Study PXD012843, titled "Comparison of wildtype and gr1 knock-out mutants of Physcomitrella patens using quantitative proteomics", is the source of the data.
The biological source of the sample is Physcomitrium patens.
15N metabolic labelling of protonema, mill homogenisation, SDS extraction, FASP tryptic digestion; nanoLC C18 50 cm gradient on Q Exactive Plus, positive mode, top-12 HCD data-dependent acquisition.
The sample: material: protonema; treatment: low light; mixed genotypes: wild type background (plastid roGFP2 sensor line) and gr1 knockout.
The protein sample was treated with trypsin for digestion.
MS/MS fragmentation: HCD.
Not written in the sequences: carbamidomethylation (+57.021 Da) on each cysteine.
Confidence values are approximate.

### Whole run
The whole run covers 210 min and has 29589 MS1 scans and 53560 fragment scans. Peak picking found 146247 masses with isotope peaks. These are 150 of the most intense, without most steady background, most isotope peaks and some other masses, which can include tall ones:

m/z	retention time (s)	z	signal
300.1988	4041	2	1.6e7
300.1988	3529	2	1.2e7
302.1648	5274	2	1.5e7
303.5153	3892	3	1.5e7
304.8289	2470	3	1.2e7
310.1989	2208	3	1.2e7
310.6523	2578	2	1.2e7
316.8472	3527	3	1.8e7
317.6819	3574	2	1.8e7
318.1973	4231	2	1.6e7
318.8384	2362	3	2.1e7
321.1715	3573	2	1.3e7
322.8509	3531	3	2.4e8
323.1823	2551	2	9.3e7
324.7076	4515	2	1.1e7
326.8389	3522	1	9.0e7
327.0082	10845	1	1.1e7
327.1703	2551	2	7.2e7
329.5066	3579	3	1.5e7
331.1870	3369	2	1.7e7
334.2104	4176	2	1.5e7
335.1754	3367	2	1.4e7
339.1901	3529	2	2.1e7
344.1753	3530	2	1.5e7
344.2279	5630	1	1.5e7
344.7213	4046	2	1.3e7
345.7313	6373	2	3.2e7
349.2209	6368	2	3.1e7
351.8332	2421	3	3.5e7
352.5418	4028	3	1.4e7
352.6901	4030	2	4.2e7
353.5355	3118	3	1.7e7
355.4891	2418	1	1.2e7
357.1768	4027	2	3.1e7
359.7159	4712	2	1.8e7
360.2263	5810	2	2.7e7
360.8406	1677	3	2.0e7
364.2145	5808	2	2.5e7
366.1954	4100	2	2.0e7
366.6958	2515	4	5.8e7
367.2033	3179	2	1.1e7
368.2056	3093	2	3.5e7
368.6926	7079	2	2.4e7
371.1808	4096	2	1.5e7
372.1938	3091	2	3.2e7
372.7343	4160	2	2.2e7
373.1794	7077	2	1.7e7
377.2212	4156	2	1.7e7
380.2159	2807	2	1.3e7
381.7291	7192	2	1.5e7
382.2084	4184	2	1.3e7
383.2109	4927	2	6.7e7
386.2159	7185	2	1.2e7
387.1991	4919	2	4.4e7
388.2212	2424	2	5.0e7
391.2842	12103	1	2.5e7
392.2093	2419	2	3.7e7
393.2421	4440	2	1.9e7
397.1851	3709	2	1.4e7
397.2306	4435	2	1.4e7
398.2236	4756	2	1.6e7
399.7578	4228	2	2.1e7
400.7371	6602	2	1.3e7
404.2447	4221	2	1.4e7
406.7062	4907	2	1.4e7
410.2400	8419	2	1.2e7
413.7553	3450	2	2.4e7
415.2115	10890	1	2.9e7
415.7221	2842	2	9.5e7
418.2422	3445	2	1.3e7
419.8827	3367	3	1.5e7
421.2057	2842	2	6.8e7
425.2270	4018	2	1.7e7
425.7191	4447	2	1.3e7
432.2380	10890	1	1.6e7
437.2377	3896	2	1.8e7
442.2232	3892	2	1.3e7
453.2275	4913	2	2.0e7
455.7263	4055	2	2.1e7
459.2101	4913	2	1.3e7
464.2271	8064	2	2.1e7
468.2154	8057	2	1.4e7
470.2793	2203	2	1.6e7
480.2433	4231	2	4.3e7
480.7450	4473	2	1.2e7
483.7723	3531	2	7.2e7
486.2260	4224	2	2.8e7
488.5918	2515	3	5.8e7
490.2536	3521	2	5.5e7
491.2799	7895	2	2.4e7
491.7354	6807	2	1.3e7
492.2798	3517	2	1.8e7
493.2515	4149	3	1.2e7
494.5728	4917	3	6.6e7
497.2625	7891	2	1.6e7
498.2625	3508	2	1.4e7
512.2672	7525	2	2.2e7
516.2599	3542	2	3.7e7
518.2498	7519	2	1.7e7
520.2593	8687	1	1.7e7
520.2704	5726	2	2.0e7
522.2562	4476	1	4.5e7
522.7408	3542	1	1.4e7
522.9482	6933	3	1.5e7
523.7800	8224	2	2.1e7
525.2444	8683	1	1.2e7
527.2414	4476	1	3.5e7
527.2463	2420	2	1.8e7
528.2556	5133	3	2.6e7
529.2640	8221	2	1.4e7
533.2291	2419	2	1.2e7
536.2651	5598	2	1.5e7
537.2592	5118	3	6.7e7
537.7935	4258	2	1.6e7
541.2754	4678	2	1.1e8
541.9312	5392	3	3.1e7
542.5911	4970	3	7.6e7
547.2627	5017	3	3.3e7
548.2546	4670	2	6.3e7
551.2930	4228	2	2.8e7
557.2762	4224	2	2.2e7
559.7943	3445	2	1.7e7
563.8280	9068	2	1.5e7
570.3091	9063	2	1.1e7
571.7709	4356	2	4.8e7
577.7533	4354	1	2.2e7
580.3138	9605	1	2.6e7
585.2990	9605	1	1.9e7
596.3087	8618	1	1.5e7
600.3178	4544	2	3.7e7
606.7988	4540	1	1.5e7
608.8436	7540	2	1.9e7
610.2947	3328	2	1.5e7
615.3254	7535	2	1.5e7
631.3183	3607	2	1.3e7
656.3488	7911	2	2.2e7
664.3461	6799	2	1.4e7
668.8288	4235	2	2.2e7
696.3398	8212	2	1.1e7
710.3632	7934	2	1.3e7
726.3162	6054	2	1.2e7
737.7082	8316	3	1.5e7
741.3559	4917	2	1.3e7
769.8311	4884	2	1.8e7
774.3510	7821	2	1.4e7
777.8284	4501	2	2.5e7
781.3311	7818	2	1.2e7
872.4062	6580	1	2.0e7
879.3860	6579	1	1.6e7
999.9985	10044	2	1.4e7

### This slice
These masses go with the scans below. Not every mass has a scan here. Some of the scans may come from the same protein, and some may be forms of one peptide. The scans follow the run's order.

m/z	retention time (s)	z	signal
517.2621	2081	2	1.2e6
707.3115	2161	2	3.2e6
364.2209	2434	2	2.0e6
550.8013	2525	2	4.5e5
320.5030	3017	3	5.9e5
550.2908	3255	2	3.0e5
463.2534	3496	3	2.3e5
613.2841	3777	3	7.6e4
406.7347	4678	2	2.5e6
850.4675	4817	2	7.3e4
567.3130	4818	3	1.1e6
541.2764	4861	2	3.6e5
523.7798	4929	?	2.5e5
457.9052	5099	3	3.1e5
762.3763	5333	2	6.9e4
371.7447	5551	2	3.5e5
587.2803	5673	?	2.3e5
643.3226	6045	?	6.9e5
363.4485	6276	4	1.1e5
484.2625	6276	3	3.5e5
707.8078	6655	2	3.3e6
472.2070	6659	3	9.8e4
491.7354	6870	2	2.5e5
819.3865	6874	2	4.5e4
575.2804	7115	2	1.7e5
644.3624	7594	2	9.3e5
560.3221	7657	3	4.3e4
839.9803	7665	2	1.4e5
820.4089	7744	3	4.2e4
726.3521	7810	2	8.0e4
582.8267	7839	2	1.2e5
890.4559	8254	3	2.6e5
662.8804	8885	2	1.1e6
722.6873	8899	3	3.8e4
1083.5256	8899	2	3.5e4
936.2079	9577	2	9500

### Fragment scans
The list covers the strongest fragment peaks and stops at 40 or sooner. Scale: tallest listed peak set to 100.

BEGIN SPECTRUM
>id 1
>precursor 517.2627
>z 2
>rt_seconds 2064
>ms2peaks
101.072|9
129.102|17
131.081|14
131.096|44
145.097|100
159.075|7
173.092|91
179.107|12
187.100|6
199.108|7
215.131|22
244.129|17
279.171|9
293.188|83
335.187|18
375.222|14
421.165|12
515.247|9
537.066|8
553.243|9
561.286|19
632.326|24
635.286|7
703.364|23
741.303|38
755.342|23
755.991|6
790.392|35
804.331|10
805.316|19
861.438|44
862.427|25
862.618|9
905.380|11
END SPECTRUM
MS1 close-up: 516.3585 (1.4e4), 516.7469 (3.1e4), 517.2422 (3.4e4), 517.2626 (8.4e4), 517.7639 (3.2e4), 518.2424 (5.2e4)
Ranking:
* TAASAAGEVEK	99%
Fragment matches: y(3) = 375.222 | y(5) = 561.286 | y(6) = 632.326 | y(7) = 703.364 | y(8) = 790.392 | y(9) = 861.438 | b(2) = 173.092 | b(3) = 244.129 | y(1)-H2O = 129.102 | a(2) = 145.097 | int. AS-CO = 131.081 | int. AS = 159.075

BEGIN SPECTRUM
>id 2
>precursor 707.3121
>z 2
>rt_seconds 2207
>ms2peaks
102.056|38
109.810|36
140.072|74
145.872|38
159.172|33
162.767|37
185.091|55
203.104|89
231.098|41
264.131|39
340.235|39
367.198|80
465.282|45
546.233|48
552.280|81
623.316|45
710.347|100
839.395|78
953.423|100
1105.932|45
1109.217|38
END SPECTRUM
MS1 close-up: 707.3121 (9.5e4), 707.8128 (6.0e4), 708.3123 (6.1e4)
Ranking:
* ETTENESANAGYK	99%
Fragment matches: y(3) = 367.198 | y(5) = 552.280 | y(6) = 623.316 | y(7) = 710.347 | y(8) = 839.395 | y(9) = 953.423 | b(2) = 231.098 | a(1) = 102.056 | a(2) = 203.104

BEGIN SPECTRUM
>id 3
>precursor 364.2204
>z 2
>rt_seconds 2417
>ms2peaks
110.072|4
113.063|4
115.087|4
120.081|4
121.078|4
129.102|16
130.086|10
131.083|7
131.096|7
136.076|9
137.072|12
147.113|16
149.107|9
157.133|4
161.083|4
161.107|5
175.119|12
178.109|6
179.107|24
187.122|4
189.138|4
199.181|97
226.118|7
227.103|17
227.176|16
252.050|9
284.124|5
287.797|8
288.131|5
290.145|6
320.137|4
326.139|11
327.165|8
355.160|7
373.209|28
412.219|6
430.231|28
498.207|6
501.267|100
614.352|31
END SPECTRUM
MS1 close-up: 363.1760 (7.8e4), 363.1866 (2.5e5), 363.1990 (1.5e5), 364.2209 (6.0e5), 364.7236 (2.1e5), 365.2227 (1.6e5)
Ranking:
* IIAGPEK	99%
Fragment matches: y(1) = 147.113 | y(3) = 373.209 | y(4) = 430.231 | y(5) = 501.267 | y(6) = 614.352 | b(2) = 227.176 | y(1)-H2O = 129.102 | y(1)-NH3 = 130.086 | y(4)-H2O = 412.219 | a(2) = 199.181 | int. AGP = 226.118 | int. PE = 227.103 | int. GPE = 284.124 | int. AGPE = 355.160

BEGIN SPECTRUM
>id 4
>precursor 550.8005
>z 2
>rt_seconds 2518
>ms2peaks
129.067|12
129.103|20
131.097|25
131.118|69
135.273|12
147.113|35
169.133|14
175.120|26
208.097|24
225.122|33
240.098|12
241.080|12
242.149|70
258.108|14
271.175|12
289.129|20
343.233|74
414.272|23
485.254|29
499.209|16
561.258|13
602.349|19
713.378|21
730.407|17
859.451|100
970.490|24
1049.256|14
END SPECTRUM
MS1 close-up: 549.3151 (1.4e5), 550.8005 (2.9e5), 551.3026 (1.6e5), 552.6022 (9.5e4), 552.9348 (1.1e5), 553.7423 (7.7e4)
Ranking:
* LQEQSTAPVK	99%
Fragment matches: y(1) = 147.113 | y(3) = 343.233 | y(4) = 414.272 | y(6) = 602.349 | y(7) = 730.407 | y(8) = 859.451 | b(2) = 242.149 | y(1)-H2O = 129.103 | y(7)-NH3 = 713.378 | y(9)-NH3 = 970.490 | y(9)-H2O++ = 485.254 | b(2)-NH3 = 225.122 | int. QE-H2O = 240.098 | int. QE = 258.108

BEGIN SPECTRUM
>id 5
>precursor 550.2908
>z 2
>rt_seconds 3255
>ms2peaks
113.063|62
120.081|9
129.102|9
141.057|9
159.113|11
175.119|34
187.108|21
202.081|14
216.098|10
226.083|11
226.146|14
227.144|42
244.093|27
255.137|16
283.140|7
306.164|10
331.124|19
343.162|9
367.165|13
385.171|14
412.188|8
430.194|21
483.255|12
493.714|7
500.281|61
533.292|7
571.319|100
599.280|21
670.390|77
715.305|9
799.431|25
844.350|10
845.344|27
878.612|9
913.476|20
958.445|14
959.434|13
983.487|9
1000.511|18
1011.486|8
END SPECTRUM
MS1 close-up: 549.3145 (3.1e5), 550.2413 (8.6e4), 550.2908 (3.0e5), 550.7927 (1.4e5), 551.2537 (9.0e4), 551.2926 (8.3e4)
Ranking:
* VSNEVAPVER	99%
Fragment matches: y(1) = 175.119 | y(4) = 500.281 | y(5) = 571.319 | y(6) = 670.390 | y(7) = 799.431 | y(8) = 913.476 | y(9) = 1000.511 | b(2) = 187.108 | b(4) = 430.194 | y(4)-NH3 = 483.255 | y(9)-NH3 = 983.487 | b(3)-H2O = 283.140 | a(2) = 159.113 | int. SN = 202.081 | int. NE-CO = 216.098 | int. NE-H2O = 226.083 | int. NE = 244.093 | int. SNE = 331.124 | int. NEV = 343.162

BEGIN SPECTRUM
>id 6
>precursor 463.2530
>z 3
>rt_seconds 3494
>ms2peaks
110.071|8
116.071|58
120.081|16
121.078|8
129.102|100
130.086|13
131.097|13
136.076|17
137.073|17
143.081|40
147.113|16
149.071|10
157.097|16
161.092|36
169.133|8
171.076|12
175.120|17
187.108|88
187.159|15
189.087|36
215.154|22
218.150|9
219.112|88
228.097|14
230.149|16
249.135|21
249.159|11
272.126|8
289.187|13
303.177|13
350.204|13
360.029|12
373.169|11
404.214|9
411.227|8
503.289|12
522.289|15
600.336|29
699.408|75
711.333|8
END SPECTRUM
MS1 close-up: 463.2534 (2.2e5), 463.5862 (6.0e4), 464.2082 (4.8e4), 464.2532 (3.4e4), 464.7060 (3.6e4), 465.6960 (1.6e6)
Ranking:
* STGVDTKPVVDAAK	99%
Fragment matches: y(1) = 147.113 | y(2) = 218.150 | y(3) = 289.187 | y(4) = 404.214 | y(7) = 699.408 | y(7)++ = 350.204 | y(10)++ = 522.289 | y(12)++ = 600.336 | b(2) = 189.087 | y(1)-H2O = 129.102 | y(1)-NH3 = 130.086 | b(2)-H2O = 171.076 | b(3)-H2O = 228.097 | a(2) = 161.092 | int. GVD = 272.126 | int. TGVD = 373.169 | int. PVVD = 411.227

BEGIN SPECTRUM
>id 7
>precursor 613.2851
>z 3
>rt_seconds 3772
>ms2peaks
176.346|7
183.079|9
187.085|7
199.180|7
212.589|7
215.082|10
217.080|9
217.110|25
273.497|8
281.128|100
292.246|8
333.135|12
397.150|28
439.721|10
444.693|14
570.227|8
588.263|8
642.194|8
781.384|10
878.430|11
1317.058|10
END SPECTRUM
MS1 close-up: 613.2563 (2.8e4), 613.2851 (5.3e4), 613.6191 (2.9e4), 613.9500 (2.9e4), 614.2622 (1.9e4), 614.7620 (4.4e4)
Ranking:
* AVCHHDPAAPGEYSLGR picked at isotope +1	60%
Fragment matches: y(7) = 781.384 | y(8) = 878.430 | y(8)++ = 439.721 | b(8)++ = 444.693

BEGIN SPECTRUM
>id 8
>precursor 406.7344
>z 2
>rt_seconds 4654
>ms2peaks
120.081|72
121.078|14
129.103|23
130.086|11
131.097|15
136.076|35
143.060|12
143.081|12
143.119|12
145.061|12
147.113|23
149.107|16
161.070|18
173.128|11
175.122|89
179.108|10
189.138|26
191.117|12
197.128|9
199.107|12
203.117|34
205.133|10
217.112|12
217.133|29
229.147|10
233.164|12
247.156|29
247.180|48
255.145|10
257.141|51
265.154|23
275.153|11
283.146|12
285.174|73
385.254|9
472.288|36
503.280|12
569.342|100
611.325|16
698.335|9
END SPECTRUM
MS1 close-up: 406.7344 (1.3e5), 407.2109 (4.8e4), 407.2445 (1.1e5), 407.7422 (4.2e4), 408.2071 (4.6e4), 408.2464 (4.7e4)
Ranking:
* SGVPSLPR	99%
Fragment matches: y(1) = 175.122 | y(3) = 385.254 | y(4) = 472.288 | y(5) = 569.342 | y(5)++ = 285.174 | b(2) = 145.061 | y(2)-NH3 = 255.145

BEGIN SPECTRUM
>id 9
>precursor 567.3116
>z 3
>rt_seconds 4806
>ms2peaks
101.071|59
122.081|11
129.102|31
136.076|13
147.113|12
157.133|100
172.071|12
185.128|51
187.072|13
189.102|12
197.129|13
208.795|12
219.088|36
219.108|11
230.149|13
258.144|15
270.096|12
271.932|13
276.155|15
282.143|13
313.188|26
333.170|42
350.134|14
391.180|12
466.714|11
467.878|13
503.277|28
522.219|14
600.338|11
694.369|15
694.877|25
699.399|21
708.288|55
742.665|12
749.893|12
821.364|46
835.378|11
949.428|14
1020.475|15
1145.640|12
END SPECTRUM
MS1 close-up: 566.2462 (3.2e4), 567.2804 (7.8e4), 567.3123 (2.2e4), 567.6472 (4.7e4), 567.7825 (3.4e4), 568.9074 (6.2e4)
Relative to scan 6, the neutral mass is about 312.18 Da heavier. The peaks in common include scan 6's y(1), y(7) and y(12)++.
Ranking:
* ALQSTGVDTKPVVDAAK	90%
Fragment matches: y(1) = 147.113 | y(5) = 503.277 | y(7) = 699.399 | y(12)++ = 600.338 | y(14)++ = 694.369 | b(2) = 185.128 | b(3) = 313.188 | y(1)-H2O = 129.102 | y(15)-NH3++ = 749.893 | a(2) = 157.133 | int. TGV = 258.144 | imm(Q) = 101.071 | y(14)++ iso1 = 694.877

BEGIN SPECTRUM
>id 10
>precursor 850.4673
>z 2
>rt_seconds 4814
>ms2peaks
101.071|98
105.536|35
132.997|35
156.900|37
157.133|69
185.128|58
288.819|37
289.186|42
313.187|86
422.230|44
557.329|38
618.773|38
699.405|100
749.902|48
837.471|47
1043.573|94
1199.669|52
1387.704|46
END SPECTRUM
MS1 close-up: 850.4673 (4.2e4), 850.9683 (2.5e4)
The same neutral mass as scan 9, at another charge and at about the same time. Shared peaks include scan 9's b(2), b(3) and y(7).
Ranking:
* ALQSTGVDTKPVVDAAK	90%
Fragment matches: y(3) = 289.186 | y(7) = 699.405 | y(10) = 1043.573 | y(12) = 1199.669 | b(2) = 185.128 | b(3) = 313.187 | a(2) = 157.133 | imm(Q) = 101.071

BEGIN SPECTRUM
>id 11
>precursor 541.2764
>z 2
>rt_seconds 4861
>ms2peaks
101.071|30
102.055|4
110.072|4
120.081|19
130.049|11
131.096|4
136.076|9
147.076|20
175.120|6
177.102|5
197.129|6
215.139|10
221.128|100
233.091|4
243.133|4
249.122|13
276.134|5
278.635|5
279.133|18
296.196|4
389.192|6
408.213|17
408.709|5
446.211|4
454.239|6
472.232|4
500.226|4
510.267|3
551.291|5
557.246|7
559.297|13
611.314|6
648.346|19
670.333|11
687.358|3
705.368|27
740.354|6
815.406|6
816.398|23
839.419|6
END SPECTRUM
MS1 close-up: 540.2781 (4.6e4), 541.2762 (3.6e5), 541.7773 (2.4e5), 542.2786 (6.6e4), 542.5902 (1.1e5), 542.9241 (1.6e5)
Ranking:
* ELVETAYTR	90%
Fragment matches: y(1) = 175.120 | y(4) = 510.267 | y(5) = 611.314 | y(6) = 740.354 | y(7) = 839.419 | b(2) = 243.133 | a(1) = 102.055 | a(2) = 215.139 | imm(Y) = 136.076

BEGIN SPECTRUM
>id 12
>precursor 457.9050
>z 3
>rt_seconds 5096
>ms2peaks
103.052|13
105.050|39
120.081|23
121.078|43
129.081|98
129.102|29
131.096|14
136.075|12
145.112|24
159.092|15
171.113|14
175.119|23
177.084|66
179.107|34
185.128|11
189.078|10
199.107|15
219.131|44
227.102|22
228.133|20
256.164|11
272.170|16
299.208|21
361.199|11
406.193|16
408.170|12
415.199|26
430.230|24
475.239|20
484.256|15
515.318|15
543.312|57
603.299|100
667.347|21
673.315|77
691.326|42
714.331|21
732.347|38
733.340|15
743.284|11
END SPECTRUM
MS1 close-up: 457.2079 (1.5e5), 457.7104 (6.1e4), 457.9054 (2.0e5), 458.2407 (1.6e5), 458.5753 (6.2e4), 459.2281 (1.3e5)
Ranking:
* KVSDLPEGANWR	99%
Fragment matches: y(1) = 175.119 | y(2) = 361.199 | y(3) = 475.239 | y(5) = 603.299 | y(6) = 732.347 | y(7)++ = 415.199 | b(4) = 430.230 | b(5) = 543.312 | y(6)-H2O = 714.331 | y(7)-H2O++ = 406.193 | a(5) = 515.318 | imm(W) = 159.092

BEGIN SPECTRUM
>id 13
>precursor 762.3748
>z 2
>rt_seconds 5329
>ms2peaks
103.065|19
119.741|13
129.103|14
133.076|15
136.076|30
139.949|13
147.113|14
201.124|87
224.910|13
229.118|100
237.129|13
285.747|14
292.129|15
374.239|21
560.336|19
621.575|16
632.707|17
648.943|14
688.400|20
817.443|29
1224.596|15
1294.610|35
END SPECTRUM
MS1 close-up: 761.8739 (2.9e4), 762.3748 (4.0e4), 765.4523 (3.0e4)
Ranking:
* VEADYQEQSVNLK picked at isotope +1	99%
Fragment matches: y(1) = 147.113 | y(3) = 374.239 | y(5) = 560.336 | y(6) = 688.400 | y(7) = 817.443 | y(11) = 1294.610 | b(2) = 229.118 | y(1)-H2O = 129.103 | a(2) = 201.124 | int. YQ = 292.129 | imm(Y) = 136.076

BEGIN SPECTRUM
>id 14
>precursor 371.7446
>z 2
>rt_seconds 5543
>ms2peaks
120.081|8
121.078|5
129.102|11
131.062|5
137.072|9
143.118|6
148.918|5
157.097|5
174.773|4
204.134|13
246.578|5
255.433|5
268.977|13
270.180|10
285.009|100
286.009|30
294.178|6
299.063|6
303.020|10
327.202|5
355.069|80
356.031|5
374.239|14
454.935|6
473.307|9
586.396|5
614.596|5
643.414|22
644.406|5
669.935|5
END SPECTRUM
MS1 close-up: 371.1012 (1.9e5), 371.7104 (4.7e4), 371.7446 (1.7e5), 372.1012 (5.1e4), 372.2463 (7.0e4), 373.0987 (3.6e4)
Ranking:
* VGLVGLGK	99%
Fragment matches: y(2) = 204.134 | y(4) = 374.239 | y(5) = 473.307 | y(6) = 586.396 | y(7) = 643.414 | b(2) = 157.097 | b(3) = 270.180 | a(2) = 129.102 | int. GLVG = 327.202

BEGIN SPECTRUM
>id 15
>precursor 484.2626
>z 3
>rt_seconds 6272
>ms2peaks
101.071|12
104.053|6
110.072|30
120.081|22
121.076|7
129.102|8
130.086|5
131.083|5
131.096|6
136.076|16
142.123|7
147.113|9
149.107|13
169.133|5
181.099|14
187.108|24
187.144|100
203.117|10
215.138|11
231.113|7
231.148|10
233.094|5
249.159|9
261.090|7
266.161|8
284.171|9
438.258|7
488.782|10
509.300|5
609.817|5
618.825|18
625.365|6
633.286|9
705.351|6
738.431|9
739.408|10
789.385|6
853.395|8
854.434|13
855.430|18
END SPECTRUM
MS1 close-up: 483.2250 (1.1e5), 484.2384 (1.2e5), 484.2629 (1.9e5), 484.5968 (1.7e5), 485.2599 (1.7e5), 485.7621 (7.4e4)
Ranking:
* TIMETHIDILHK	99%
Fragment matches: y(1) = 147.113 | y(2) = 284.171 | y(5) = 625.365 | y(7)++ = 438.258 | y(8)++ = 488.782 | y(10)++ = 618.825 | b(2) = 215.138 | y(1)-H2O = 129.102 | y(1)-NH3 = 130.086 | y(2)-H2O = 266.161 | y(10)-H2O++ = 609.817 | a(2) = 187.144 | int. ME-CO = 233.094 | int. ME = 261.090 | imm(M) = 104.053 | imm(H) = 110.072

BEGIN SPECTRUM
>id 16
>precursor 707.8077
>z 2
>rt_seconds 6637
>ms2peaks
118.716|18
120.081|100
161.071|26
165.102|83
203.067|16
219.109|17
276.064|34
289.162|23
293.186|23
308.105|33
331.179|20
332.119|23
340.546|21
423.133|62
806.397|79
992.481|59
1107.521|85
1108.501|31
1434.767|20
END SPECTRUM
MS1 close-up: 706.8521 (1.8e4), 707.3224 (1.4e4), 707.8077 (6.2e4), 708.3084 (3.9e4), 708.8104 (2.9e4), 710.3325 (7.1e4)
Ranking:
* FCDWVTSTENR	90%
Fragment matches: y(2) = 289.162 | y(7) = 806.397 | y(8) = 992.481 | y(9) = 1107.521 | b(2) = 308.105 | b(3) = 423.133 | int. CD = 276.064 | imm(F) = 120.081

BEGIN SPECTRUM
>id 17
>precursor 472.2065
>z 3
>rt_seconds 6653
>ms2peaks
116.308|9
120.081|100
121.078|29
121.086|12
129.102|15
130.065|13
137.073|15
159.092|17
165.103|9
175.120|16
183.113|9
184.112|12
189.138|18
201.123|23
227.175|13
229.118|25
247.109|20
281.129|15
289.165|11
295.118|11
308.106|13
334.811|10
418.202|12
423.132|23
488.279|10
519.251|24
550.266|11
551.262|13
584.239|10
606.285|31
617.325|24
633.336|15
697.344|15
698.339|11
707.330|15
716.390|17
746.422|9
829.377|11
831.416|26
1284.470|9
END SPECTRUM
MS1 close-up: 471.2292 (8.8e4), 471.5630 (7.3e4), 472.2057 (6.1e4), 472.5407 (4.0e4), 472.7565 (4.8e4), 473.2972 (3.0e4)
Same neutral mass as scan 16, at another charge and at about the same time. Recurring here: that scan's b(2), b(3) and y(2).
Ranking:
* FCDWVTSTENR	99%
Fragment matches: y(1) = 175.120 | y(2) = 289.165 | y(3) = 418.202 | y(4) = 519.251 | y(5) = 606.285 | y(6) = 707.330 | b(2) = 308.106 | b(3) = 423.132 | imm(F) = 120.081 | imm(W) = 159.092 | imm(F) iso1 = 121.086
Apparently also in the isolation window: LDVEELAR, charge 2, m/z 472.76; its peaks: b(2) = 229.118 | y(4) = 488.279 | y(5) = 617.325 | y(6) = 716.390 | y(7) = 831.416

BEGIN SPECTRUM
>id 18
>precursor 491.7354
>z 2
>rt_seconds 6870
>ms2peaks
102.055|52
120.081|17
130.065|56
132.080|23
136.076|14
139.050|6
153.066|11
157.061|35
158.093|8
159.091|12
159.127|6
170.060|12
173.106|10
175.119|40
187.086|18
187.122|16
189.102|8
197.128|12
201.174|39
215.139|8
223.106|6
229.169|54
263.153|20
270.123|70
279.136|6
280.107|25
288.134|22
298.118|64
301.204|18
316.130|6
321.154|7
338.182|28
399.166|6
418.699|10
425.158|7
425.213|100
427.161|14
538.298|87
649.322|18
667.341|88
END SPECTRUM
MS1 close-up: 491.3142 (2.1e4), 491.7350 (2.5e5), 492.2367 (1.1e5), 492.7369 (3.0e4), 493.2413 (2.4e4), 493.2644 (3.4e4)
Ranking:
* EWELSYR	99%
Fragment matches: y(1) = 175.119 | y(2) = 338.182 | y(3) = 425.213 | y(4) = 538.298 | y(5) = 667.341 | b(2) = 316.130 | y(1)-NH3 = 158.093 | y(2)-NH3 = 321.154 | y(6)-NH3++ = 418.699 | b(2)-H2O = 298.118 | b(3)-H2O = 427.161 | a(1) = 102.055 | a(2) = 288.134 | imm(Y) = 136.076 | imm(W) = 159.091

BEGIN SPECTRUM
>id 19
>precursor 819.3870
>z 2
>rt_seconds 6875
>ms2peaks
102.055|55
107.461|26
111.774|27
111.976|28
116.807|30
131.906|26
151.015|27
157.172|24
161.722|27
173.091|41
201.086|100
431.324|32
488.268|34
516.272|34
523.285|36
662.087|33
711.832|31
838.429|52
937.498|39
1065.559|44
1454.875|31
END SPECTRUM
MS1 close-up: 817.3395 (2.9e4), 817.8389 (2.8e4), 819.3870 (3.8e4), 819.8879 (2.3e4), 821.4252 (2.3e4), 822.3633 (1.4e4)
Ranking:
* AEEGADGAVDTVFTQK	90%
Fragment matches: y(4) = 523.285 | y(7) = 838.429 | y(8) = 937.498 | y(10) = 1065.559 | b(2) = 201.086 | a(2) = 173.091 | imm(E) = 102.055

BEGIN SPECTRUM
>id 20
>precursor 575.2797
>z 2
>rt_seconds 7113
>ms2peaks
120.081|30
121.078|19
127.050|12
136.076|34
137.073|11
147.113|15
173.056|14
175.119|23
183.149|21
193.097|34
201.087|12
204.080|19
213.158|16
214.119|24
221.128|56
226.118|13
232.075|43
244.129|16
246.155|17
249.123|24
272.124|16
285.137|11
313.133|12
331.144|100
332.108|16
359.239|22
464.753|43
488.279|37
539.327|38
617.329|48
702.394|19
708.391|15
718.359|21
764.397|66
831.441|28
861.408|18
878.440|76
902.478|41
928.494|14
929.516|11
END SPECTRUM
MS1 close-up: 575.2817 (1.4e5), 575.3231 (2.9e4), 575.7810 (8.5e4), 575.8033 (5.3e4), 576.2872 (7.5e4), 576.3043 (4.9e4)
Ranking:
* GDVNFEELAR	99%
Fragment matches: y(1) = 175.119 | y(2) = 246.155 | y(3) = 359.239 | y(4) = 488.279 | y(5) = 617.329 | y(6) = 764.397 | y(7) = 878.440 | b(2) = 173.056 | b(3) = 272.124 | y(7)-NH3 = 861.408 | a(3) = 244.129 | imm(F) = 120.081

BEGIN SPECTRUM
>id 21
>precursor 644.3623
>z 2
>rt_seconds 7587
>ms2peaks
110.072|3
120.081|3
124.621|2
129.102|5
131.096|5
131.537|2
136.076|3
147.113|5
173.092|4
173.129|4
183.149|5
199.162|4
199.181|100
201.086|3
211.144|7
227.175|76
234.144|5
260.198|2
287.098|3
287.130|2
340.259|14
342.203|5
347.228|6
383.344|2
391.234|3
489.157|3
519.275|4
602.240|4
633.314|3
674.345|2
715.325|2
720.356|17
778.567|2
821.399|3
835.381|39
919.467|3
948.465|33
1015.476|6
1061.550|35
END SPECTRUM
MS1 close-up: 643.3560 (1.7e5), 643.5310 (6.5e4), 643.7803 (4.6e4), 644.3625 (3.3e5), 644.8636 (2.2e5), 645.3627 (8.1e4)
Ranking:
* LIIIDSNGDISK	99%
Fragment matches: y(1) = 147.113 | y(2) = 234.144 | y(3) = 347.228 | y(5) = 519.275 | y(6) = 633.314 | y(7) = 720.356 | y(8) = 835.381 | y(9) = 948.465 | y(10) = 1061.550 | b(2) = 227.175 | b(3) = 340.259 | y(1)-H2O = 129.102 | a(2) = 199.181 | int. NGD = 287.098 | int. IID = 342.203

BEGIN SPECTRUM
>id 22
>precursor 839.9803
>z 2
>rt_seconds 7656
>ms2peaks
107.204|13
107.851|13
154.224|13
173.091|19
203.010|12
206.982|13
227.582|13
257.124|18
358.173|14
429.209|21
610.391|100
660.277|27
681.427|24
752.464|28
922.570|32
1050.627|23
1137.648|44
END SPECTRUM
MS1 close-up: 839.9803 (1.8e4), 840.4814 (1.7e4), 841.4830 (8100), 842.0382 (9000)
Ranking:
* TAANALSGAAVAAPPVAVK	99%
Fragment matches: y(6) = 610.391 | y(7) = 681.427 | y(8) = 752.464 | y(10) = 922.570 | y(12) = 1050.627 | y(13) = 1137.648 | b(2) = 173.091 | b(4) = 358.173 | b(5) = 429.209 | int. AAN = 257.124

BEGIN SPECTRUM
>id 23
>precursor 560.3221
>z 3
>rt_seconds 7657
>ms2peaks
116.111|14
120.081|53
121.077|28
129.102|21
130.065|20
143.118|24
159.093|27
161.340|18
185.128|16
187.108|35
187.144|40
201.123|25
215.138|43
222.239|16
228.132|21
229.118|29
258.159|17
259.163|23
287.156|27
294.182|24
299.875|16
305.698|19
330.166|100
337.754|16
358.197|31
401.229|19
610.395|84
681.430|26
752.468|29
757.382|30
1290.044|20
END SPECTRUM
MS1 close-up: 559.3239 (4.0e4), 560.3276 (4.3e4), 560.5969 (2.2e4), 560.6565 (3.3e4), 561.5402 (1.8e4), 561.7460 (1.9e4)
The same neutral mass as scan 22, at another charge and at about the same time. Recurring here: that scan's y(6), y(7) and y(8).
Ranking:
* TAANALSGAAVAAPPVAVK	60%
Fragment matches: y(6) = 610.395 | y(6)++ = 305.698 | y(7) = 681.430 | y(8) = 752.468 | b(9) = 757.382 | y(1)-H2O = 129.102 | int. PPV = 294.182

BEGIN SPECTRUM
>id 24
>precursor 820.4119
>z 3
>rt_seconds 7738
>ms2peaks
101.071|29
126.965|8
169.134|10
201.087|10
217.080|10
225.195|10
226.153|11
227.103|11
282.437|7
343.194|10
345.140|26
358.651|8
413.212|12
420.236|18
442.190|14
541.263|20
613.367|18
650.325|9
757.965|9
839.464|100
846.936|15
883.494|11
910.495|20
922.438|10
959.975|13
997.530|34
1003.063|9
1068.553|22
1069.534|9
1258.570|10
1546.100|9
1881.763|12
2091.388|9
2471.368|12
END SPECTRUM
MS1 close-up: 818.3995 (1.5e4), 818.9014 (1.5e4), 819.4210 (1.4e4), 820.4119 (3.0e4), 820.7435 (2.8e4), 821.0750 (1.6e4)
Ranking:
* TDQPVPEPAAEQQASAPEPELVR	90%
Fragment matches: y(5) = 613.367 | y(7) = 839.464 | y(7)++ = 420.236 | y(8) = 910.495 | y(9) = 997.530 | y(10) = 1068.553 | y(16)++ = 846.936 | y(18)++ = 959.975 | b(2) = 217.080 | b(3) = 345.140 | b(4) = 442.190 | b(5) = 541.263 | int. AE = 201.087 | int. PE = 227.103 | imm(Q) = 101.071

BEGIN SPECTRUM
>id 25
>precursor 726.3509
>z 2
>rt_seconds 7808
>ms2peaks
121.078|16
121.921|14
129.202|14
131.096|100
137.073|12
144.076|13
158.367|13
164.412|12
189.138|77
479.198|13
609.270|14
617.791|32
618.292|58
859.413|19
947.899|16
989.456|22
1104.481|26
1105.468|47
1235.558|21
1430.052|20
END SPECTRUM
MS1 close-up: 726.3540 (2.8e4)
Ranking: unknown

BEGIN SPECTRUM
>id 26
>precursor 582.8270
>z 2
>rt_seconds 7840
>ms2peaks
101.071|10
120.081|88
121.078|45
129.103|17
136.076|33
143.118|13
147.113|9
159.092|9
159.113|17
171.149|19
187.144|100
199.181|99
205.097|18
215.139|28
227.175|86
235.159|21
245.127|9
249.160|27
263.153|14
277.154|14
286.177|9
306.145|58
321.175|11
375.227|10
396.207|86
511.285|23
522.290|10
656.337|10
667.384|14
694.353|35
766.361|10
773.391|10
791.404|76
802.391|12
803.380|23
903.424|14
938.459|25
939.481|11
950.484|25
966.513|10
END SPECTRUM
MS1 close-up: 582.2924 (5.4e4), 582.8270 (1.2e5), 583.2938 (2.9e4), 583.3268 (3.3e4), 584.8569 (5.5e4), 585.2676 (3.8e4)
Ranking:
* LIFPGGGTQFK	85%
Fragment matches: y(1) = 147.113 | y(7) = 694.353 | y(8) = 791.404 | y(8)++ = 396.207 | b(2) = 227.175 | y(1)-H2O = 129.103 | y(2)-NH3 = 277.154 | y(8)-H2O = 773.391 | a(2) = 199.181 | int. FP = 245.127 | imm(Q) = 101.071 | imm(F) = 120.081

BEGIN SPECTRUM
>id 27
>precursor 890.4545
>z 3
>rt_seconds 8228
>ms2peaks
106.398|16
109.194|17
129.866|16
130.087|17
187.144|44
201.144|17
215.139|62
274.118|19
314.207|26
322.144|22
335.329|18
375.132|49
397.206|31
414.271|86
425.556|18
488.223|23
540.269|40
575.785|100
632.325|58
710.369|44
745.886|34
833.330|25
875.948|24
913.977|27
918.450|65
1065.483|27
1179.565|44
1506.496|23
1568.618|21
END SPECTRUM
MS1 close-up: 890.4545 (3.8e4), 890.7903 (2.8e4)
Ranking:
* TLVAYHEAGHALVGALM(+15.99)PEYDPVAK picked at isotope +1	90%
Fragment matches: y(4) = 414.271 | y(8) = 918.450 | y(9) = 1065.483 | b(2) = 215.139 | b(3) = 314.207 | b(10)++ = 540.269 | b(11)++ = 575.785 | b(12)++ = 632.325 | b(14)++ = 710.369 | b(15)++ = 745.886 | b(17)++ = 875.948 | y(1)-NH3 = 130.087 | a(2) = 187.144

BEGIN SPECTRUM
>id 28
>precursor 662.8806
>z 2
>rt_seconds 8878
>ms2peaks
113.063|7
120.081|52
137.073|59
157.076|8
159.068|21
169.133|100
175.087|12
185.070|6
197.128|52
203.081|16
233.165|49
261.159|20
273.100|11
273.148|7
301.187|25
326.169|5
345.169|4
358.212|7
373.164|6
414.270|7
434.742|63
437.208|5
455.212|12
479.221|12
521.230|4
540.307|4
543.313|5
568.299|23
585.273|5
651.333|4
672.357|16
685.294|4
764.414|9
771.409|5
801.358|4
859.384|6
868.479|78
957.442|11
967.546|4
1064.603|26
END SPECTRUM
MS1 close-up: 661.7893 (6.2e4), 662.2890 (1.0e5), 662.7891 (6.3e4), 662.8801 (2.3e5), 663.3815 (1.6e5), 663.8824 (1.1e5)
Ranking:
* FLPVPVEELPGK	99%
Fragment matches: y(3) = 301.187 | y(4) = 414.270 | y(5) = 543.313 | y(6) = 672.357 | y(8) = 868.479 | y(8)++ = 434.742 | y(9) = 967.546 | y(10) = 1064.603 | b(2) = 261.159 | b(3) = 358.212 | a(2) = 233.165 | int. PV-CO = 169.133 | int. PV = 197.128 | int. PVE = 326.169 | int. PVEE = 455.212 | int. PVEEL = 568.299 | int. PVPVEE = 651.333 | imm(F) = 120.081

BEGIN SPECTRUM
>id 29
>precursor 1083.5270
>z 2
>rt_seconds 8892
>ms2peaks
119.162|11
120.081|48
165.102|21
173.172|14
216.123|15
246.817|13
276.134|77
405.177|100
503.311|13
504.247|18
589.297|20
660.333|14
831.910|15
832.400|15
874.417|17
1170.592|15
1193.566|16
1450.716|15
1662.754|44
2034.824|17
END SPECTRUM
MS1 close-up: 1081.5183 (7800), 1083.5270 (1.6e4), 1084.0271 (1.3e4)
Ranking:
* FQEVPDTGVTFADVAGADQAK	90%
Fragment matches: y(6) = 589.297 | y(7) = 660.333 | y(9) = 874.417 | y(12) = 1193.566 | y(15) = 1450.716 | y(17)++ = 831.910 | b(2) = 276.134 | b(3) = 405.177 | b(4) = 504.247 | imm(F) = 120.081

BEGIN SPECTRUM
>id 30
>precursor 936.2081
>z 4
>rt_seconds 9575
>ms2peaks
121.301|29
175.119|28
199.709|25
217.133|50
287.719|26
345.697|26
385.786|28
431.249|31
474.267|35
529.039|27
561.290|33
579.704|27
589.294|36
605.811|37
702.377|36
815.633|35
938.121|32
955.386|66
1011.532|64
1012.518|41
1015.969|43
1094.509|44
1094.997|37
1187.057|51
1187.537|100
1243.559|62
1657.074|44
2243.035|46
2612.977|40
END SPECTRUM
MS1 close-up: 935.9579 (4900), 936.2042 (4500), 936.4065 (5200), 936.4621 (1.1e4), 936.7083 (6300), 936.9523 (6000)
Ranking:
* IGQLSLGGGGGNPFLGQSAGQQSDHSMATADVIDAEVR picked at isotope +1	35%
* IGQLSLGGGGGNPFLGQSAGQ(+0.98)QSDHSMATADVIDAEVR	10%
* IGQLSLGGGGGNPFLGQSAGQQ(+0.98)SDHSMATADVIDAEVR	10%
Fragment matches for the first candidate: y(1) = 175.119 | y(4) = 474.267 | y(5) = 589.294 | y(6) = 702.377 | y(21)++ = 1094.509 | y(23)++ = 1187.057 | y(24)++ = 1243.559 | b(12) = 1011.532

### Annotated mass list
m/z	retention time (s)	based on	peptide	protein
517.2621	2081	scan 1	TAASAAGEVEK	Rhodanese domain-containing protein (A0A2K1JG14)
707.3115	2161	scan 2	ETTENESANAGYK	psbA
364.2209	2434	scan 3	IIAGPEK	AAA+ ATPase domain-containing protein (A0A7I4CKH4)
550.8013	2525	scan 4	LQEQSTAPVK	PpPLC1
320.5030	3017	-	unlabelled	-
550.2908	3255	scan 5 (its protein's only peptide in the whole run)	VSNEVAPVER	Calcyclin-binding protein (A0A7I4DH69) (rests on one peptide)
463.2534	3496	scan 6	STGVDTKPVVDAAK	Rhodanese domain-containing protein (A0A2K1JG14)
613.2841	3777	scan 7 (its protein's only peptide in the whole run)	AVCHHDPAAPGEYSLGR picked at isotope +1 (uncertain)	aos, if the peptide is right (rests on one peptide)
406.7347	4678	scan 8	SGVPSLPR	Rhodanese domain-containing protein (A0A2K1JG14)
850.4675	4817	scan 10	ALQSTGVDTKPVVDAAK	Rhodanese domain-containing protein (A0A2K1JG14)
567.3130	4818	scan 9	ALQSTGVDTKPVVDAAK	Rhodanese domain-containing protein (A0A2K1JG14)
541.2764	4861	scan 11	ELVETAYTR	AAA+ ATPase domain-containing protein (A0A7I4CKH4)
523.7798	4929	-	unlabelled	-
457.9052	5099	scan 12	KVSDLPEGANWR	a variant or close relative of AAA+ ATPase domain-containing protein (A0A7I4CKH4)
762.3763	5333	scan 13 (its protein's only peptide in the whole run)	VEADYQEQSVNLK picked at isotope +1	Calcyclin-binding protein (A0A7I4DH69) (rests on one peptide)
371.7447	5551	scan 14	VGLVGLGK	Cytosol aminopeptidase domain-containing protein (A0A2K1J1S8)
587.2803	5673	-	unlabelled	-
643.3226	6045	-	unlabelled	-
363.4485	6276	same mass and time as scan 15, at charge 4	TIMETHIDILHK	AAA+ ATPase domain-containing protein (A0A7I4CKH4)
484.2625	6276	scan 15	TIMETHIDILHK	AAA+ ATPase domain-containing protein (A0A7I4CKH4)
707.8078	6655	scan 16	FCDWVTSTENR	psbA
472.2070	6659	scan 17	FCDWVTSTENR	psbA
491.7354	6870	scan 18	EWELSYR	psbA
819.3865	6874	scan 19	AEEGADGAVDTVFTQK	a variant or close relative of Uncharacterized protein (A0A2K1ICH6)
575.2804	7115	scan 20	GDVNFEELAR	AAA+ ATPase domain-containing protein (A0A2K1KKM5)
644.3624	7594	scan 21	LIIIDSNGDISK	Rhodanese domain-containing protein (A0A2K1JG14)
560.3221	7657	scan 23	TAANALSGAAVAAPPVAVK (uncertain)	a variant or close relative of AAA+ ATPase domain-containing protein (A0A7I4CKH4), if the peptide is right
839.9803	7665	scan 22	TAANALSGAAVAAPPVAVK	a variant or close relative of AAA+ ATPase domain-containing protein (A0A7I4CKH4)
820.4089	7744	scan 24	TDQPVPEPAAEQQASAPEPELVR	Uncharacterized protein (A0A2K1ICH6)
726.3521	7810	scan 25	unlabelled	-
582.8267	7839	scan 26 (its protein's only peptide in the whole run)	LIFPGGGTQFK	Methyltransferase (A0A2K1IHV5) (rests on one peptide)
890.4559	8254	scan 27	TLVAYHEAGHALVGALM(+15.99)PEYDPVAK picked at isotope +1	AAA+ ATPase domain-containing protein (A0A7I4CKH4)
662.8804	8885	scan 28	FLPVPVEELPGK	Rhodanese domain-containing protein (A0A2K1JG14)
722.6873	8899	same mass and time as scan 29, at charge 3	FQEVPDTGVTFADVAGADQAK	AAA+ ATPase domain-containing protein (A0A7I4CKH4)
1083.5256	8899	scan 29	FQEVPDTGVTFADVAGADQAK	AAA+ ATPase domain-containing protein (A0A7I4CKH4)
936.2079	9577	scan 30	IGQLSLGGGGGNPFLGQSAGQQSDHSMATADVIDAEVR picked at isotope +1 (only a guess)	AAA+ ATPase domain-containing protein (A0A7I4CKH4), if the peptide is right

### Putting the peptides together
- Scans 1, 6, 8, 9, 10, 21 and 28: 6 peptides of Rhodanese domain-containing protein (LOC112291749, A0A2K1JG14). These scans cover residues 157-184, 268-275, 281-292 and 324-335 of its 398 residues.
- Scans 2, 16, 17 and 18: 3 peptides of Photosystem II protein D1 (psbA, Q6YXN7). These scans cover residues 17-27, 130-136 and 226-238 of its 353 residues.
- Scans 3, 11, 12, 15, 22, 27 and 29: 7 peptides of AAA+ ATPase domain-containing protein (LOC112275813, A0A7I4CKH4) or of its close relatives. Scans 23 and 30 may belong here too.
- Scans 5 and 13: 2 peptides of Calcyclin-binding protein (LOC112281930, A0A7I4DH69). These scans cover residues 84-93 and 131-143 of its 255 residues.
- Scans 19 and 24: 2 peptides of Uncharacterized protein (LOC112277792, A0A2K1ICH6) or of its close relatives.